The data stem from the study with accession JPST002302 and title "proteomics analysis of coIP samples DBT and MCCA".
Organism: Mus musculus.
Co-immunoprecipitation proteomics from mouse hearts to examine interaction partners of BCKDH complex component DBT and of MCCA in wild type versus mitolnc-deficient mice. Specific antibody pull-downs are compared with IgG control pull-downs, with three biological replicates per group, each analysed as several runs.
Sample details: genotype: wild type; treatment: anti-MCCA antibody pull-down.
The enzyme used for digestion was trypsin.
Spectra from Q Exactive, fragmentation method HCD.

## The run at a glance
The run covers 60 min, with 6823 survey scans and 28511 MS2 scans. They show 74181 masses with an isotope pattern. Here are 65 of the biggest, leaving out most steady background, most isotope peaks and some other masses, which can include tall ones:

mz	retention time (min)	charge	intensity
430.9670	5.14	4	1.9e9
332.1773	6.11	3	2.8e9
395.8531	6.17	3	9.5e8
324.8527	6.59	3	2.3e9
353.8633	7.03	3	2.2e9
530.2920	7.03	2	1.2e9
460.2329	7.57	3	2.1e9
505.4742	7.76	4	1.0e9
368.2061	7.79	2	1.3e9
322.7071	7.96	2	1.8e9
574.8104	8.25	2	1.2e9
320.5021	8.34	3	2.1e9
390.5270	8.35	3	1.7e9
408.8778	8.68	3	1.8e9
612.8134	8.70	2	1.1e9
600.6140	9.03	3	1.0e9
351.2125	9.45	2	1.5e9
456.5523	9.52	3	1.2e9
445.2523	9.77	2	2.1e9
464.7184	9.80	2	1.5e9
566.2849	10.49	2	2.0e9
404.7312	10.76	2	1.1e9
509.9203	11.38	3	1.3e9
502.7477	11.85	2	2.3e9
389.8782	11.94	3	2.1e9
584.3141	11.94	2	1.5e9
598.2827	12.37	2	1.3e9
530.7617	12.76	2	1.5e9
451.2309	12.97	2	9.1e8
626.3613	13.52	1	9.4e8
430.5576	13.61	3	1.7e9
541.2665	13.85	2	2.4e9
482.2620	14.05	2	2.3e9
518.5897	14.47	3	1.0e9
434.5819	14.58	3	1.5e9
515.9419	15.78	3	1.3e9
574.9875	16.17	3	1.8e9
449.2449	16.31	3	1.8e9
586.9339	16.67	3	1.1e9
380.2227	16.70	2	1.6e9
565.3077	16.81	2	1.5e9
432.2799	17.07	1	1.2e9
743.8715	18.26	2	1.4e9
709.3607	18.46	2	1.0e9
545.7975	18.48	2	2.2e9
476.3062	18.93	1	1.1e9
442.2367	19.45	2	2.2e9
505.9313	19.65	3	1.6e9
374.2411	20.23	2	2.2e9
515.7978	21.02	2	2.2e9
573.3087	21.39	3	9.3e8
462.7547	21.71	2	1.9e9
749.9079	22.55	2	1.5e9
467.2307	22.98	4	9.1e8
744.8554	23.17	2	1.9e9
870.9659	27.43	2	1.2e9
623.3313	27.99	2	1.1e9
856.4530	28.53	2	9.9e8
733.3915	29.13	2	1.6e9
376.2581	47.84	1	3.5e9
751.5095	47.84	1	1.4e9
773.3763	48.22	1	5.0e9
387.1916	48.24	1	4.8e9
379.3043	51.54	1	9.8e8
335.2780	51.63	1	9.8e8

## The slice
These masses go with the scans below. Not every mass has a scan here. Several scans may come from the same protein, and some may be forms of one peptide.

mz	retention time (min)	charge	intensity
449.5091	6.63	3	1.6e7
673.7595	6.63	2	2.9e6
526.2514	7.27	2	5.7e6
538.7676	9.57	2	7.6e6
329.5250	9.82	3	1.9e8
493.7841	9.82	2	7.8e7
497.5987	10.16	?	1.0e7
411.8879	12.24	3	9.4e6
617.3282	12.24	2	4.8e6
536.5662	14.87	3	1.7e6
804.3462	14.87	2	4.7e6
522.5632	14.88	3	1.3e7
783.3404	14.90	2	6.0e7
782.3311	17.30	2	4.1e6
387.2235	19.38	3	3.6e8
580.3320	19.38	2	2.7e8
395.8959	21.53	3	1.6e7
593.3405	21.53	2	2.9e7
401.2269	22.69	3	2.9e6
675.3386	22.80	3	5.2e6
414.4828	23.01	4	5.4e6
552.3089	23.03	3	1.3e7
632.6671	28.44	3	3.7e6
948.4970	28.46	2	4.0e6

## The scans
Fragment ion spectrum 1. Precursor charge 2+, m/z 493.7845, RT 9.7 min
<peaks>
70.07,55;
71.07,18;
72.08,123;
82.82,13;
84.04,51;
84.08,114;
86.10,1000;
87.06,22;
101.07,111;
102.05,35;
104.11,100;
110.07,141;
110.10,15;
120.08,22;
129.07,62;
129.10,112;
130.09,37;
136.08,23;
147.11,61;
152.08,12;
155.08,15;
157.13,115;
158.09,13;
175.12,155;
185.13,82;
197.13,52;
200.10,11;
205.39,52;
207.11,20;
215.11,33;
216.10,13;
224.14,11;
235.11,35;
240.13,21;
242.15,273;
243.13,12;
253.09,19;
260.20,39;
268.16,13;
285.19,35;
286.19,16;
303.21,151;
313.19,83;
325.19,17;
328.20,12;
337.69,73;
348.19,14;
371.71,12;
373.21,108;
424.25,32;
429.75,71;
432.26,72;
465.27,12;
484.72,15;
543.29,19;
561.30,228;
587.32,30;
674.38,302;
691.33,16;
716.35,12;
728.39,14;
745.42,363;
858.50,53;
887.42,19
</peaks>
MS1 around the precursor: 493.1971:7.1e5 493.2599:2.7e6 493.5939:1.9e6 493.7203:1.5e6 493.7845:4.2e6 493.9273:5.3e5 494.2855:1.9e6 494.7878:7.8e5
Assigned peaks: 175.12 y(1), 303.21 y(2), 432.26 y(3), 561.30 y(4), 674.38 y(5), 337.69 y(5)++, 745.42 y(6), 373.21 y(6)++, 858.50 y(7), 429.75 y(7)++, 465.27 y(8)++, 129.07 b(2), 242.15 b(3), 313.19 b(4), 158.09 y(1)-NH3, 286.19 y(2)-NH3, 543.29 y(4)-H2O, 728.39 y(6)-NH3, 224.14 b(3)-H2O, 101.07 a(2), 285.19 a(4), 157.13 internal-AL-CO, 185.13 internal-AL, 243.13 internal-LE, 84.04 immonium E-H2O, 84.08 immonium K-NH3, 86.10 immonium L/I, 102.05 immonium E
Peptide: GALALEEKR, 99%
Protein: Myosin-9 (Myh9, Q8VDD5)

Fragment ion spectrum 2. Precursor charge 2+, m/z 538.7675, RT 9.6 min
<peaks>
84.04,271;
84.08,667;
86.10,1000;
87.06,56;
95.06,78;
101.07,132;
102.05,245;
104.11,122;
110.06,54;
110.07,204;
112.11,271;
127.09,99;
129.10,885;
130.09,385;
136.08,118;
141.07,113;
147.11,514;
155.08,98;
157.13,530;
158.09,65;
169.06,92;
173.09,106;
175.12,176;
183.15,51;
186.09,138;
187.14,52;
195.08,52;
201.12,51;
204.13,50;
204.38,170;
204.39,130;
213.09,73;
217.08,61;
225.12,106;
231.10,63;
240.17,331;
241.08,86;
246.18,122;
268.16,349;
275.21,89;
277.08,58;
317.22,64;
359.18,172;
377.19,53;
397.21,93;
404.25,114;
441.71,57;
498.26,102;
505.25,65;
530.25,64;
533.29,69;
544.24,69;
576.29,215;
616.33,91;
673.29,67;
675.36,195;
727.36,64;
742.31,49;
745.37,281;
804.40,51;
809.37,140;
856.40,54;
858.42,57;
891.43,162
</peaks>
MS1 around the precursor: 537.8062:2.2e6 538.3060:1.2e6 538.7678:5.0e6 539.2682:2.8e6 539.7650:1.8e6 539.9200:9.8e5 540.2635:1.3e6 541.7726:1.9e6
Assigned peaks: 147.11 y(1), 246.18 y(2), 317.22 y(3), 404.25 y(4), 533.29 y(5), 809.37 y(7), 268.16 b(2), 397.21 b(3), 544.24 b(4), 673.29 b(5), 129.10 y(1)-H2O, 130.09 y(1)-NH3, 616.33 y(6)-CH4SO, 745.37 y(7)-CH4SO, 742.31 b(6)-H2O, 112.11 a(1), 240.17 a(2), 530.25 precursor-NH3++, 84.04 immonium E-H2O, 84.08 immonium K-NH3, 86.10 immonium L/I, 101.07 immonium Q, 102.05 immonium E
Peptide: (+26)-LQEM(ox)ESAVK, 90%
Protein: Myosin-9 (Myh9, Q8VDD5)

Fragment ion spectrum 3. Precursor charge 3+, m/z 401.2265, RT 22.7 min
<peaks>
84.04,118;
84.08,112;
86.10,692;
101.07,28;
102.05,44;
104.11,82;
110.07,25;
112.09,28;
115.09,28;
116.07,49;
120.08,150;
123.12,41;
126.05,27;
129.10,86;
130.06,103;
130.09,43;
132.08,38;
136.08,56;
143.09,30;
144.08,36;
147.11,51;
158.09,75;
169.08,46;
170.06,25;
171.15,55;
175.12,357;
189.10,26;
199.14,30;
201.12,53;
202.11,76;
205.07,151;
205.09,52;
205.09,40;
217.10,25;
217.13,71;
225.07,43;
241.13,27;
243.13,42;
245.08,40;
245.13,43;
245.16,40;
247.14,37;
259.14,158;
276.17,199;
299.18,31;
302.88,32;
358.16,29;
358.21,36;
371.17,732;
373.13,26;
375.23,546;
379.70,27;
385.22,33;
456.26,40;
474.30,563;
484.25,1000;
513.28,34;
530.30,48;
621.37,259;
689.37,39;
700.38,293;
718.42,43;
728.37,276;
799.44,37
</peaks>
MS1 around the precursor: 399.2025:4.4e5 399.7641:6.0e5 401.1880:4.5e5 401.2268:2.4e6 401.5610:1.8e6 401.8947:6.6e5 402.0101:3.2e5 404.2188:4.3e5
Assigned peaks: 175.12 y(1), 276.17 y(2), 375.23 y(3), 474.30 y(4), 621.37 y(5), 718.42 y(6), 371.17 b(3), 484.25 b(4), 728.37 b(6), 158.09 y(1)-NH3, 259.14 y(2)-NH3, 358.21 y(3)-NH3, 456.26 a(4), 700.38 a(6), 171.15 internal-VV-CO, 199.14 internal-VV, 201.12 internal-VT, 217.13 internal-PF-CO, 245.13 internal-PF, 247.14 internal-FV, 86.10 immonium L/I, 112.09 immonium R-NH3, 120.08 immonium F
Peptide: (ac)-RGDLPFVVTR, 85%; or anything else, 15%
Protein: Myosin-9 (Myh9, Q8VDD5)

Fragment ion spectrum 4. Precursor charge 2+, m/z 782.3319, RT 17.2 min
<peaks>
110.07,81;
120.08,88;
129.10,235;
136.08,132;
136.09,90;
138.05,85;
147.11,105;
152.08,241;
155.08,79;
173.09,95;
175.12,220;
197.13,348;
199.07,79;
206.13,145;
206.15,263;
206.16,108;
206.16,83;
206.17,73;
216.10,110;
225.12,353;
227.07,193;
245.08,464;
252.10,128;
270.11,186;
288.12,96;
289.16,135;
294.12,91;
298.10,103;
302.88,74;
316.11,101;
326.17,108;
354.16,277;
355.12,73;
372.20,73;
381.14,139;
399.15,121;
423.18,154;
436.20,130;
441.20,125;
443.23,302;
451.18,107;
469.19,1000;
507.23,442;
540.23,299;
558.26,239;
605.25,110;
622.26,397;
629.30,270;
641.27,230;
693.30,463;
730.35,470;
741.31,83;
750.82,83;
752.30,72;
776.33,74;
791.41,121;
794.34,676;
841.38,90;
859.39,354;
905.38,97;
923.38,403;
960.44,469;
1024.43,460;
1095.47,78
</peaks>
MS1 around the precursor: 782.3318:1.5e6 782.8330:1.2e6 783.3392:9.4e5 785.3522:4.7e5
Assigned peaks: 175.12 y(1), 289.16 y(2), 436.20 y(3), 507.23 y(4), 622.26 y(5), 693.30 y(6), 794.34 y(7), 923.38 y(8), 1024.43 y(9), 1095.47 y(10), 225.12 b(2), 354.16 b(3), 469.19 b(4), 540.23 b(5), 641.27 b(6), 372.20 y(3)-CH4SO, 443.23 y(4)-CH4SO, 558.26 y(5)-CH4SO, 629.30 y(6)-CH4SO, 730.35 y(7)-CH4SO, 776.33 y(7)-H2O, 859.39 y(8)-CH4SO, 905.38 y(8)-H2O, 960.44 y(9)-CH4SO, 451.18 b(4)-H2O, 752.30 b(7)-H2O, 197.13 a(2), 326.17 a(3), 441.20 a(4), 155.08 internal-AT-H2O, 173.09 internal-AT, 227.07 internal-ED-H2O, 245.08 internal-ED, 270.11 internal-DAT-H2O, 288.12 internal-DAT, 298.10 internal-EDA-H2O, 316.11 internal-EDA
Peptide: E(-h2o)LEDATETADAM(ox)NR, 40%; or ELE(-h2o)DATETADAM(ox)NR, 25%; or ELED(-h2o)ATETADAM(ox)NR, 20%
Protein: Myosin-9 (Myh9, Q8VDD5)

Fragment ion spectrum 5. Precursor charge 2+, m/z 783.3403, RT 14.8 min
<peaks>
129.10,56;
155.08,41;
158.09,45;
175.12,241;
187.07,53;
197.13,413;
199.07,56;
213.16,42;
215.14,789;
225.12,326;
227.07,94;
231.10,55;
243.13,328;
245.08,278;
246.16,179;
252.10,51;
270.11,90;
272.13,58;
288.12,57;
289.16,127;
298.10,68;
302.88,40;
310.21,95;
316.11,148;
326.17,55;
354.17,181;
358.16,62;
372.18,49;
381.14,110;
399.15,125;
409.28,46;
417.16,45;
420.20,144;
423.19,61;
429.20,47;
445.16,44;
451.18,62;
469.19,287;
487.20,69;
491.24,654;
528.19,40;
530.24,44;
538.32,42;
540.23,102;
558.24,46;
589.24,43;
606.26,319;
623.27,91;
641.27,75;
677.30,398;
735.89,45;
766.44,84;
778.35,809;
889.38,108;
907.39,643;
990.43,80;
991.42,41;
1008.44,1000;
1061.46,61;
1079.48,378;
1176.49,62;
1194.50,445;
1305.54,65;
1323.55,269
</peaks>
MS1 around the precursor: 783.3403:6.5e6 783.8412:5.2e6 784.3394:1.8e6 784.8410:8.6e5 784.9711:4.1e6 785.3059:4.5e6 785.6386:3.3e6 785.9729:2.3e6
Assigned peaks: 175.12 y(1), 289.16 y(2), 420.20 y(3), 491.24 y(4), 606.26 y(5), 677.30 y(6), 778.35 y(7), 907.39 y(8), 1008.44 y(9), 1079.48 y(10), 1194.50 y(11), 1323.55 y(12), 243.13 b(2), 372.18 b(3), 487.20 b(4), 558.24 b(5), 889.38 b(8), 158.09 y(1)-NH3, 272.13 y(2)-NH3, 589.24 y(5)-NH3, 990.43 y(9)-H2O, 991.42 y(9)-NH3, 1061.46 y(10)-H2O, 1176.49 y(11)-H2O, 1305.54 y(12)-H2O, 225.12 b(2)-H2O, 354.17 b(3)-H2O, 469.19 b(4)-H2O, 540.23 b(5)-H2O, 641.27 b(6)-H2O, 215.14 a(2), 530.24 a(5), 187.07 internal-DA, 227.07 internal-ED-H2O, 231.10 internal-TE, 245.08 internal-ED, 270.11 internal-DAT-H2O, 288.12 internal-DAT, 298.10 internal-EDA-H2O, 316.11 internal-EDA, 358.16 internal-LED, 417.16 internal-EDAT, 429.20 internal-LEDA
Peptide: ELEDATETADAMNR, 99%
Protein: Myosin-9 (Myh9, Q8VDD5)

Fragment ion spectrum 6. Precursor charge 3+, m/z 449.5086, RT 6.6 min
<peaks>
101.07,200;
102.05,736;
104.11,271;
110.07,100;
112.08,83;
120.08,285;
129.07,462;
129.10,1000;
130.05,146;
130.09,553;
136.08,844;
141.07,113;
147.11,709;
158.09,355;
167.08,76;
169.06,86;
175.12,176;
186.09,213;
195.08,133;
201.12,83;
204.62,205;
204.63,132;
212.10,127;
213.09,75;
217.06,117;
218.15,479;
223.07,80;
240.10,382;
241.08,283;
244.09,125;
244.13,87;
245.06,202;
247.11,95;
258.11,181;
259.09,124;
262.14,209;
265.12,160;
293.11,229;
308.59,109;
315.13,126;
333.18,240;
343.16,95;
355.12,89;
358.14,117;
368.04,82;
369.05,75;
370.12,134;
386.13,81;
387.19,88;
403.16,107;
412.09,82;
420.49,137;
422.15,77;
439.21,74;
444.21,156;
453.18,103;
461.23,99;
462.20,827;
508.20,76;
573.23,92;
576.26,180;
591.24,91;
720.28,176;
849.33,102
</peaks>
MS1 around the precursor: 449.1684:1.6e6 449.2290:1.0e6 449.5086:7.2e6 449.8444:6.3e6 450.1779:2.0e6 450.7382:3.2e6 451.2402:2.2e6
Assigned peaks: 147.11 y(1), 262.14 y(2), 333.18 y(3), 461.23 y(4), 576.26 y(5), 186.09 b(2), 368.04 b(3), 386.13 b(6)++, 129.10 y(1)-H2O, 130.09 y(1)-NH3, 244.13 y(2)-H2O, 444.21 y(4)-NH3, 169.06 b(2)-NH3, 158.09 a(2), 315.13 internal-DQA, 101.07 immonium Q, 120.08 immonium F
Peptide: NAEQFKDQADK plus an iron(III) ion in place of three protons (+52.911 Da), site not determined, 90%
Protein: Myosin-9 (Myh9, Q8VDD5)

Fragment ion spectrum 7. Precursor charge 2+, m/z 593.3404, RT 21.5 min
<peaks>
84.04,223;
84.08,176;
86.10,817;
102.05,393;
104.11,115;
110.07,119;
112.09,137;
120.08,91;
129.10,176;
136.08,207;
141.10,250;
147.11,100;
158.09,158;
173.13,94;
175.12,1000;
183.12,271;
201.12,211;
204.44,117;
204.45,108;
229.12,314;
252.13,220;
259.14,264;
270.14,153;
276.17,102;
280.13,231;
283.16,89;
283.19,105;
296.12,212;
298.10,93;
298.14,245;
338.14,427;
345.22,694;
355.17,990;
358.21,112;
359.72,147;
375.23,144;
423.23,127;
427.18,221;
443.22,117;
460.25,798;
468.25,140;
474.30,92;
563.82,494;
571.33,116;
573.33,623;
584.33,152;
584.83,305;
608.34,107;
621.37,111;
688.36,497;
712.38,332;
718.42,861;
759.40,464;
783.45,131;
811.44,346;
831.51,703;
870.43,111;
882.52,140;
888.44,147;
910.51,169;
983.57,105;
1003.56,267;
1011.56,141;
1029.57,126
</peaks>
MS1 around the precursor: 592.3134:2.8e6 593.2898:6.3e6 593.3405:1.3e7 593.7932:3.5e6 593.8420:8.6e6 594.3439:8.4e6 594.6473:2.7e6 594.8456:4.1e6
Relative to scan 3, the neutral mass is about 15.99 Da lighter. The peaks in common include that scan's y(1), y(2), y(3), y(4), y(5) and y(6). Shifted by that mass: that scan's b(3) to 355.17, b(4) to 468.25, b(6) to 712.38.
Assigned peaks: 175.12 y(1), 276.17 y(2), 375.23 y(3), 474.30 y(4), 621.37 y(5), 718.42 y(6), 359.72 y(6)++, 831.51 y(7), 1003.56 y(9), 183.12 b(1), 355.17 b(3), 468.25 b(4), 283.16 b(5)++, 712.38 b(6), 811.44 b(7), 910.51 b(8), 1011.56 b(9), 158.09 y(1)-NH3, 259.14 y(2)-NH3, 358.21 y(3)-NH3, 338.14 b(3)-NH3, 783.45 a(7), 882.52 a(8), 983.57 a(9), 584.33 precursor-H2O++, 584.83 precursor-NH3++, 173.13 internal-VT-CO, 201.12 internal-VT, 229.12 internal-DL, 86.10 immonium L/I, 112.09 immonium R-NH3, 120.08 immonium F
Peptide: (+26)-RGDLPFVVTR, 90%
Protein: Myosin-9 (Myh9, Q8VDD5)

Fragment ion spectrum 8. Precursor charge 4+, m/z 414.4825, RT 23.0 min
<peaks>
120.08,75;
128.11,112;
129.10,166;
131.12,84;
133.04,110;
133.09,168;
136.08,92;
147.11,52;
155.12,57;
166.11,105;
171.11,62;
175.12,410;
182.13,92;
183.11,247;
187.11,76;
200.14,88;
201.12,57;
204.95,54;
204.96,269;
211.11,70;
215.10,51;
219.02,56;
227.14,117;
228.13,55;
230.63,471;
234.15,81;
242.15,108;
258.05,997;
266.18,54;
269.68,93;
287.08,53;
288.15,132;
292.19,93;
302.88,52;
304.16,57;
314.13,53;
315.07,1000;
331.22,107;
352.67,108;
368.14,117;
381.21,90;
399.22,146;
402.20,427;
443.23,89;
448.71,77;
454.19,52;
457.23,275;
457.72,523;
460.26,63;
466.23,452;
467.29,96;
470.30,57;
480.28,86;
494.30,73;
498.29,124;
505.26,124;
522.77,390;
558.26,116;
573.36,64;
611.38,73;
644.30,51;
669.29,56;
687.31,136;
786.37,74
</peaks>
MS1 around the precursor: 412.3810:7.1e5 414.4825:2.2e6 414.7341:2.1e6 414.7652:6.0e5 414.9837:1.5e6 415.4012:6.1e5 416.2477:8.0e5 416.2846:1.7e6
Assigned peaks: 175.12 y(1), 331.22 y(2), 166.11 y(2)++, 460.26 y(3), 230.63 y(3)++, 288.15 y(4)++, 352.67 y(5)++, 402.20 y(6)++, 466.23 y(7)++, 522.77 y(8)++, 399.22 b(3), 498.29 b(4), 611.38 b(5), 443.23 y(3)-NH3, 558.26 y(4)-NH3, 687.31 y(5)-NH3, 786.37 y(6)-NH3, 457.23 y(7)-H2O++, 457.72 y(7)-NH3++, 266.18 b(2)-H2O, 381.21 b(3)-H2O, 480.28 b(4)-H2O, 467.29 b(8)-H2O++, 128.11 a(1), 470.30 a(4), 187.11 internal-DV-CO, 200.14 internal-QV-CO, 215.10 internal-DV, 228.13 internal-QV, 242.15 internal-LQ
Peptide: (ac)-LKDVLLQVEDERR, 85%; or anything else, 15%
Protein: Myosin-9 (Myh9, Q8VDD5)

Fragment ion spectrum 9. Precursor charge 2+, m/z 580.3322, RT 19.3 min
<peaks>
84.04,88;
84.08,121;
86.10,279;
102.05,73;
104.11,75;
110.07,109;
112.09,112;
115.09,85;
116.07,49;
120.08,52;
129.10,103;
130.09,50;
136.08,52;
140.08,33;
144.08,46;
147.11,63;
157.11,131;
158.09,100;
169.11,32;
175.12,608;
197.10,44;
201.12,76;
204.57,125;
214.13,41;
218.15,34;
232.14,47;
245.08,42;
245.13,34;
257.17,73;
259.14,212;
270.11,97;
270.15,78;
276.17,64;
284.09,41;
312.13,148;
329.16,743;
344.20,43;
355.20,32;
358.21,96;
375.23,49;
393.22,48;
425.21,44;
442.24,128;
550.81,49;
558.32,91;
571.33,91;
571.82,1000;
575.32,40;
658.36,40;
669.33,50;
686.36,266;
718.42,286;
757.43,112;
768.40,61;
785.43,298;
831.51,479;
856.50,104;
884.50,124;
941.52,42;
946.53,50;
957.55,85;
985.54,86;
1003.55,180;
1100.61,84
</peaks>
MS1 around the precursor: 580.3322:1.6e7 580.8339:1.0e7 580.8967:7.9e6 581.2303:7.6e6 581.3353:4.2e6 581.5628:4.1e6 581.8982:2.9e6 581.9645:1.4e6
Relative to scan 7, the neutral mass is about 26.02 Da lighter. Shared peaks include scan 7's y(1), y(2), y(3), y(6), y(7) and y(9). Moved by the same mass, divided by the ion's charge: that scan's b(3) to 329.16, b(4) to 442.24, b(5)++ to 270.15, b(6) to 686.36, b(7) to 785.43.
Assigned peaks: 175.12 y(1), 276.17 y(2), 375.23 y(3), 718.42 y(6), 831.51 y(7), 946.53 y(8), 1003.55 y(9), 214.13 b(2), 329.16 b(3), 442.24 b(4), 270.15 b(5)++, 686.36 b(6), 785.43 b(7), 393.22 b(7)++, 884.50 b(8), 985.54 b(9), 157.11 y(1)-H2O, 158.09 y(1)-NH3, 259.14 y(2)-NH3, 358.21 y(3)-NH3, 197.10 b(2)-NH3, 312.13 b(3)-NH3, 425.21 b(4)-NH3, 669.33 b(6)-NH3, 768.40 b(7)-NH3, 658.36 a(6), 757.43 a(7), 856.50 a(8), 957.55 a(9), 571.33 precursor-H2O++, 571.82 precursor-NH3++, 201.12 internal-VT, 245.13 internal-PF, 344.20 internal-PFV, 86.10 immonium L/I, 112.09 immonium R-NH3, 120.08 immonium F
Peptide: RGDLPFVVTR, 99%
Protein: Myosin-9 (Myh9, Q8VDD5)

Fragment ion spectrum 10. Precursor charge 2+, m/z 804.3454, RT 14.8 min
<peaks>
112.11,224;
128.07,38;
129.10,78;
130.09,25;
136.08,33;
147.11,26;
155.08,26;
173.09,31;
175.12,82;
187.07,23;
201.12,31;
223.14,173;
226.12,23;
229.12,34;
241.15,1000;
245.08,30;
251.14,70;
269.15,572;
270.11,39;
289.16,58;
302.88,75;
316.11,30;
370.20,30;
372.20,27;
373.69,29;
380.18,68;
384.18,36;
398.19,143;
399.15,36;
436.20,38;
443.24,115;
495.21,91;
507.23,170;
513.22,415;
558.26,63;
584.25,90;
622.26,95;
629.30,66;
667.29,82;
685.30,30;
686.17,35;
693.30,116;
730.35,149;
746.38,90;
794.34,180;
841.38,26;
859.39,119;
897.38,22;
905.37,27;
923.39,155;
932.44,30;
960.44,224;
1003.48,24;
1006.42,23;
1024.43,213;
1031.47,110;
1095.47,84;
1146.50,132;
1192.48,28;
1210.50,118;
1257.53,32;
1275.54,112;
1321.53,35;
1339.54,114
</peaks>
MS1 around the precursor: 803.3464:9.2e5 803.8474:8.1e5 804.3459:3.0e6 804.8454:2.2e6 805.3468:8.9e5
Assigned peaks: 175.12 y(1), 289.16 y(2), 436.20 y(3), 507.23 y(4), 622.26 y(5), 693.30 y(6), 794.34 y(7), 923.39 y(8), 1024.43 y(9), 1095.47 y(10), 1210.50 y(11), 1339.54 y(12), 269.15 b(2), 398.19 b(3), 513.22 b(4), 584.25 b(5), 685.30 b(6), 372.20 y(3)-CH4SO, 443.24 y(4)-CH4SO, 558.26 y(5)-CH4SO, 629.30 y(6)-CH4SO, 730.35 y(7)-CH4SO, 859.39 y(8)-CH4SO, 905.37 y(8)-H2O, 960.44 y(9)-CH4SO, 1006.42 y(9)-H2O, 1031.47 y(10)-CH4SO, 1146.50 y(11)-CH4SO, 1192.48 y(11)-H2O, 1275.54 y(12)-CH4SO, 1321.53 y(12)-H2O, 251.14 b(2)-H2O, 380.18 b(3)-H2O, 495.21 b(4)-H2O, 667.29 b(6)-H2O, 897.38 b(8)-H2O, 128.07 a(1), 241.15 a(2), 370.20 a(3), 155.08 internal-AT-H2O, 173.09 internal-AT, 187.07 internal-DA, 245.08 internal-ED, 316.11 internal-EDA
Peptide: (+26)-ELEDATETADAM(ox)NR, 85%; or anything else, 15%
Protein: Myosin-9 (Myh9, Q8VDD5)

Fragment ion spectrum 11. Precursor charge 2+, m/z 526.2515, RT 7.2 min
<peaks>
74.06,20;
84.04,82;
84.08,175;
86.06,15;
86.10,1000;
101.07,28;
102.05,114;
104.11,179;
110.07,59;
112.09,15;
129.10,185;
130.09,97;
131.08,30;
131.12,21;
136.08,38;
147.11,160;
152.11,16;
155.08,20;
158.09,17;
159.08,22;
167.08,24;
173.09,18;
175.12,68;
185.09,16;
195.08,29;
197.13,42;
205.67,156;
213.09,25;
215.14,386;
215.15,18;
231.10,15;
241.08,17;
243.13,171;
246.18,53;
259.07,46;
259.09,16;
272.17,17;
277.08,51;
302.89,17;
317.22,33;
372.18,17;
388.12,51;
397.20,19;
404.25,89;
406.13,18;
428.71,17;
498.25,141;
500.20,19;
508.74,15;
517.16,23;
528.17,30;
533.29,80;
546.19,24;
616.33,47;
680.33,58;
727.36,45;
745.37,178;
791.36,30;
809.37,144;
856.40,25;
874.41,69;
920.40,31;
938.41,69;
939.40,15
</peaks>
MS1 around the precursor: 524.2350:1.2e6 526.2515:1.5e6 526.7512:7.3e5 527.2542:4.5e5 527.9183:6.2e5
Relative to scan 2, the neutral mass is about 25.03 Da lighter. The peaks in common include scan 2's y(1), y(2), y(3), y(4), y(5) and y(7). Shifted by that mass: that scan's b(2) to 243.13, b(3) to 372.18.
Assigned peaks: 147.11 y(1), 246.18 y(2), 317.22 y(3), 404.25 y(4), 533.29 y(5), 680.33 y(6), 809.37 y(7), 938.41 y(8), 243.13 b(2), 372.18 b(3), 129.10 y(1)-H2O, 130.09 y(1)-NH3, 616.33 y(6)-CH4SO, 745.37 y(7)-CH4SO, 791.36 y(7)-H2O, 874.41 y(8)-CH4SO, 920.40 y(8)-H2O, 215.14 a(2), 131.08 internal-SA-CO, 159.08 internal-SA, 231.10 internal-Q(deam)E-CO, 241.08 internal-Q(deam)E-H2O, 259.07 internal-EM(ox)-H2O, 259.09 internal-Q(deam)E, 277.08 internal-EM(ox), 388.12 internal-Q(deam)EM(ox)-H2O, 406.13 internal-Q(deam)EM(ox), 84.04 immonium E-H2O, 84.08 immonium K-NH3, 86.10 immonium L/I, 102.05 immonium E
Peptide: LQ(deam)EM(ox)ESAVK, 99%
Protein: Myosin-9 (Myh9, Q8VDD5)

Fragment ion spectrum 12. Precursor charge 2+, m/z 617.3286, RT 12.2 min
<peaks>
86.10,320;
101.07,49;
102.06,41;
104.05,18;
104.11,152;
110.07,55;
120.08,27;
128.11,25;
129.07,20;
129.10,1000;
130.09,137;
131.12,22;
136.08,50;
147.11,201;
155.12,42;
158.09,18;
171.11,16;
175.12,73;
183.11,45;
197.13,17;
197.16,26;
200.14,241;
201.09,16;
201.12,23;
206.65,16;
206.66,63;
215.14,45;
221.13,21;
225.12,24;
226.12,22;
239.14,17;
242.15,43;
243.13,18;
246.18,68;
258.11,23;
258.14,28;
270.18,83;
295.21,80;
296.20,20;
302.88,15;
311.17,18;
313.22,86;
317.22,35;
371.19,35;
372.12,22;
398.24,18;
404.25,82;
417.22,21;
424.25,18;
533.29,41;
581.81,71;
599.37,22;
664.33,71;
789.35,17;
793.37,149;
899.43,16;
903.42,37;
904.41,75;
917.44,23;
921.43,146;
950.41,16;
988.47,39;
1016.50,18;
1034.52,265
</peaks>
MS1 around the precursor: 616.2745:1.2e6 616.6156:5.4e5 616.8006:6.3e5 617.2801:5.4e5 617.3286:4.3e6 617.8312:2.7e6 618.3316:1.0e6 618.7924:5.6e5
Relative to scan 2, the neutral mass is about 157.12 Da heavier. The peaks in common include scan 2's y(1), y(2), y(3), y(4) and y(5).
Assigned peaks: 147.11 y(1), 246.18 y(2), 317.22 y(3), 404.25 y(4), 533.29 y(5), 664.33 y(6), 793.37 y(7), 921.43 y(8), 1034.52 y(9), 581.81 y(10)++, 200.14 b(2), 313.22 b(3), 917.44 b(8), 988.47 b(9), 129.10 y(1)-H2O, 130.09 y(1)-NH3, 258.14 y(5)-H2O++, 903.42 y(8)-H2O, 904.41 y(8)-NH3, 1016.50 y(9)-H2O, 183.11 b(2)-NH3, 295.21 b(3)-H2O, 296.20 b(3)-NH3, 424.25 b(4)-NH3, 899.43 b(8)-H2O, 171.11 internal-AV, 242.15 internal-LQ, 258.11 internal-QE, 371.19 internal-LQE, 86.10 immonium L/I, 101.07 immonium Q, 102.06 immonium E, 104.05 immonium M
Peptide: AKLQEMESAVK, 99%
Protein: Myosin-9 (Myh9, Q8VDD5)

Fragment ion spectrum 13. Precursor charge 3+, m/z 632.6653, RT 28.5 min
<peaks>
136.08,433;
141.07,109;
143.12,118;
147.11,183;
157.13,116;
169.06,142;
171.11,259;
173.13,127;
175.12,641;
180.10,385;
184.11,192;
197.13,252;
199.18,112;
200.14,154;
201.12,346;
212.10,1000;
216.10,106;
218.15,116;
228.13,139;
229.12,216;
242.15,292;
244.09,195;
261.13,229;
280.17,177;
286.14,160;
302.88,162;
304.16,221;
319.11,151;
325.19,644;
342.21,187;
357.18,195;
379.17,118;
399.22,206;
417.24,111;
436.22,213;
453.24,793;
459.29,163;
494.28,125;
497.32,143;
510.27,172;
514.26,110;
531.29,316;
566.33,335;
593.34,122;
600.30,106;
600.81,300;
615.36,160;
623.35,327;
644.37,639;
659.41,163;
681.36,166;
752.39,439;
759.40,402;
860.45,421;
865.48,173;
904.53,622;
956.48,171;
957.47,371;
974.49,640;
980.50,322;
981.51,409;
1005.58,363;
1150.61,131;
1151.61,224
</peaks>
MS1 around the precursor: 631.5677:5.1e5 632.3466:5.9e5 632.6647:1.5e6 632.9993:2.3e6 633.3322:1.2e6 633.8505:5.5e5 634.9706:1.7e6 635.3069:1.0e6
Assigned peaks: 175.12 y(1), 304.16 y(2), 417.24 y(3), 531.29 y(4), 644.37 y(5), 759.40 y(6), 860.45 y(7), 974.49 y(8), 212.10 b(2), 325.19 b(3), 453.24 b(4), 566.33 b(5), 681.36 b(6), 514.26 y(4)-NH3, 956.48 y(8)-H2O, 957.47 y(8)-NH3, 436.22 b(4)-NH3, 184.11 a(2), 200.14 internal-NL-CO, 201.12 internal-ID-CO, 216.10 internal-NT, 228.13 internal-NL, 229.12 internal-ID, 242.15 internal-LQ, 244.09 internal-DQ, 357.18 internal-QID
Peptide: (+26)-ANLQIDQINTDLNLER, 85%; or anything else, 15%
Protein: Myosin-9 (Myh9, Q8VDD5)

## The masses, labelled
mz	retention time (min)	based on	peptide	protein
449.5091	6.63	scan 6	NAEQFKDQADK, carrying an iron(III) ion in place of three protons (+52.911 Da) at an undetermined site	Myh9
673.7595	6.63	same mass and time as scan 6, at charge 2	NAEQFKDQADK with an iron(III) ion in place of three protons (+52.911 Da); the site is not settled	Myh9
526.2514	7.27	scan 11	LQ(deam)EM(ox)ESAVK	Myh9
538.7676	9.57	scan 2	(+26)-LQEM(ox)ESAVK	Myh9
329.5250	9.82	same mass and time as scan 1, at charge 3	GALALEEKR	Myh9
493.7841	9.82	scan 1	GALALEEKR	Myh9
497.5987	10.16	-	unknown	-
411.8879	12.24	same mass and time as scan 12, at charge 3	AKLQEMESAVK	Myh9
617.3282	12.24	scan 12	AKLQEMESAVK	Myh9
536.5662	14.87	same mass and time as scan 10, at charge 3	(+26)-ELEDATETADAM(ox)NR	Myh9
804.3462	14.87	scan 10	(+26)-ELEDATETADAM(ox)NR	Myh9
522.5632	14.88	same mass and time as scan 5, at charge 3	ELEDATETADAMNR	Myh9
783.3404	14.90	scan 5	ELEDATETADAMNR	Myh9
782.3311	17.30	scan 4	E(-h2o)LEDATETADAM(ox)NR (site uncertain)	Myh9
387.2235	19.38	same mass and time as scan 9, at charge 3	RGDLPFVVTR	Myh9
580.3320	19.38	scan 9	RGDLPFVVTR	Myh9
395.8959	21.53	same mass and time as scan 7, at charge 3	(+26)-RGDLPFVVTR	Myh9
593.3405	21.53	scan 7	(+26)-RGDLPFVVTR	Myh9
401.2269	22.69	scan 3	(ac)-RGDLPFVVTR	Myh9
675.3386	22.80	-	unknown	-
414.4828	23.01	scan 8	(ac)-LKDVLLQVEDERR	Myh9
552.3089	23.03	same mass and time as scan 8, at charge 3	(ac)-LKDVLLQVEDERR	Myh9
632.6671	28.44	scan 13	(+26)-ANLQIDQINTDLNLER	Myh9
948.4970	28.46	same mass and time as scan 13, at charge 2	(+26)-ANLQIDQINTDLNLER	Myh9

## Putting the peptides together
- Scans 1, 2, 3, 4, 5, 6, 7, 8, 9, 10, 11, 12 and 13: 8 peptides of Myosin-9 (Myh9, Q8VDD5). These scans cover residues 1717-1725, 1755-1770, 1792-1802, 1844-1867, 1899-1912 and 1923-1932 of its 1960 residues.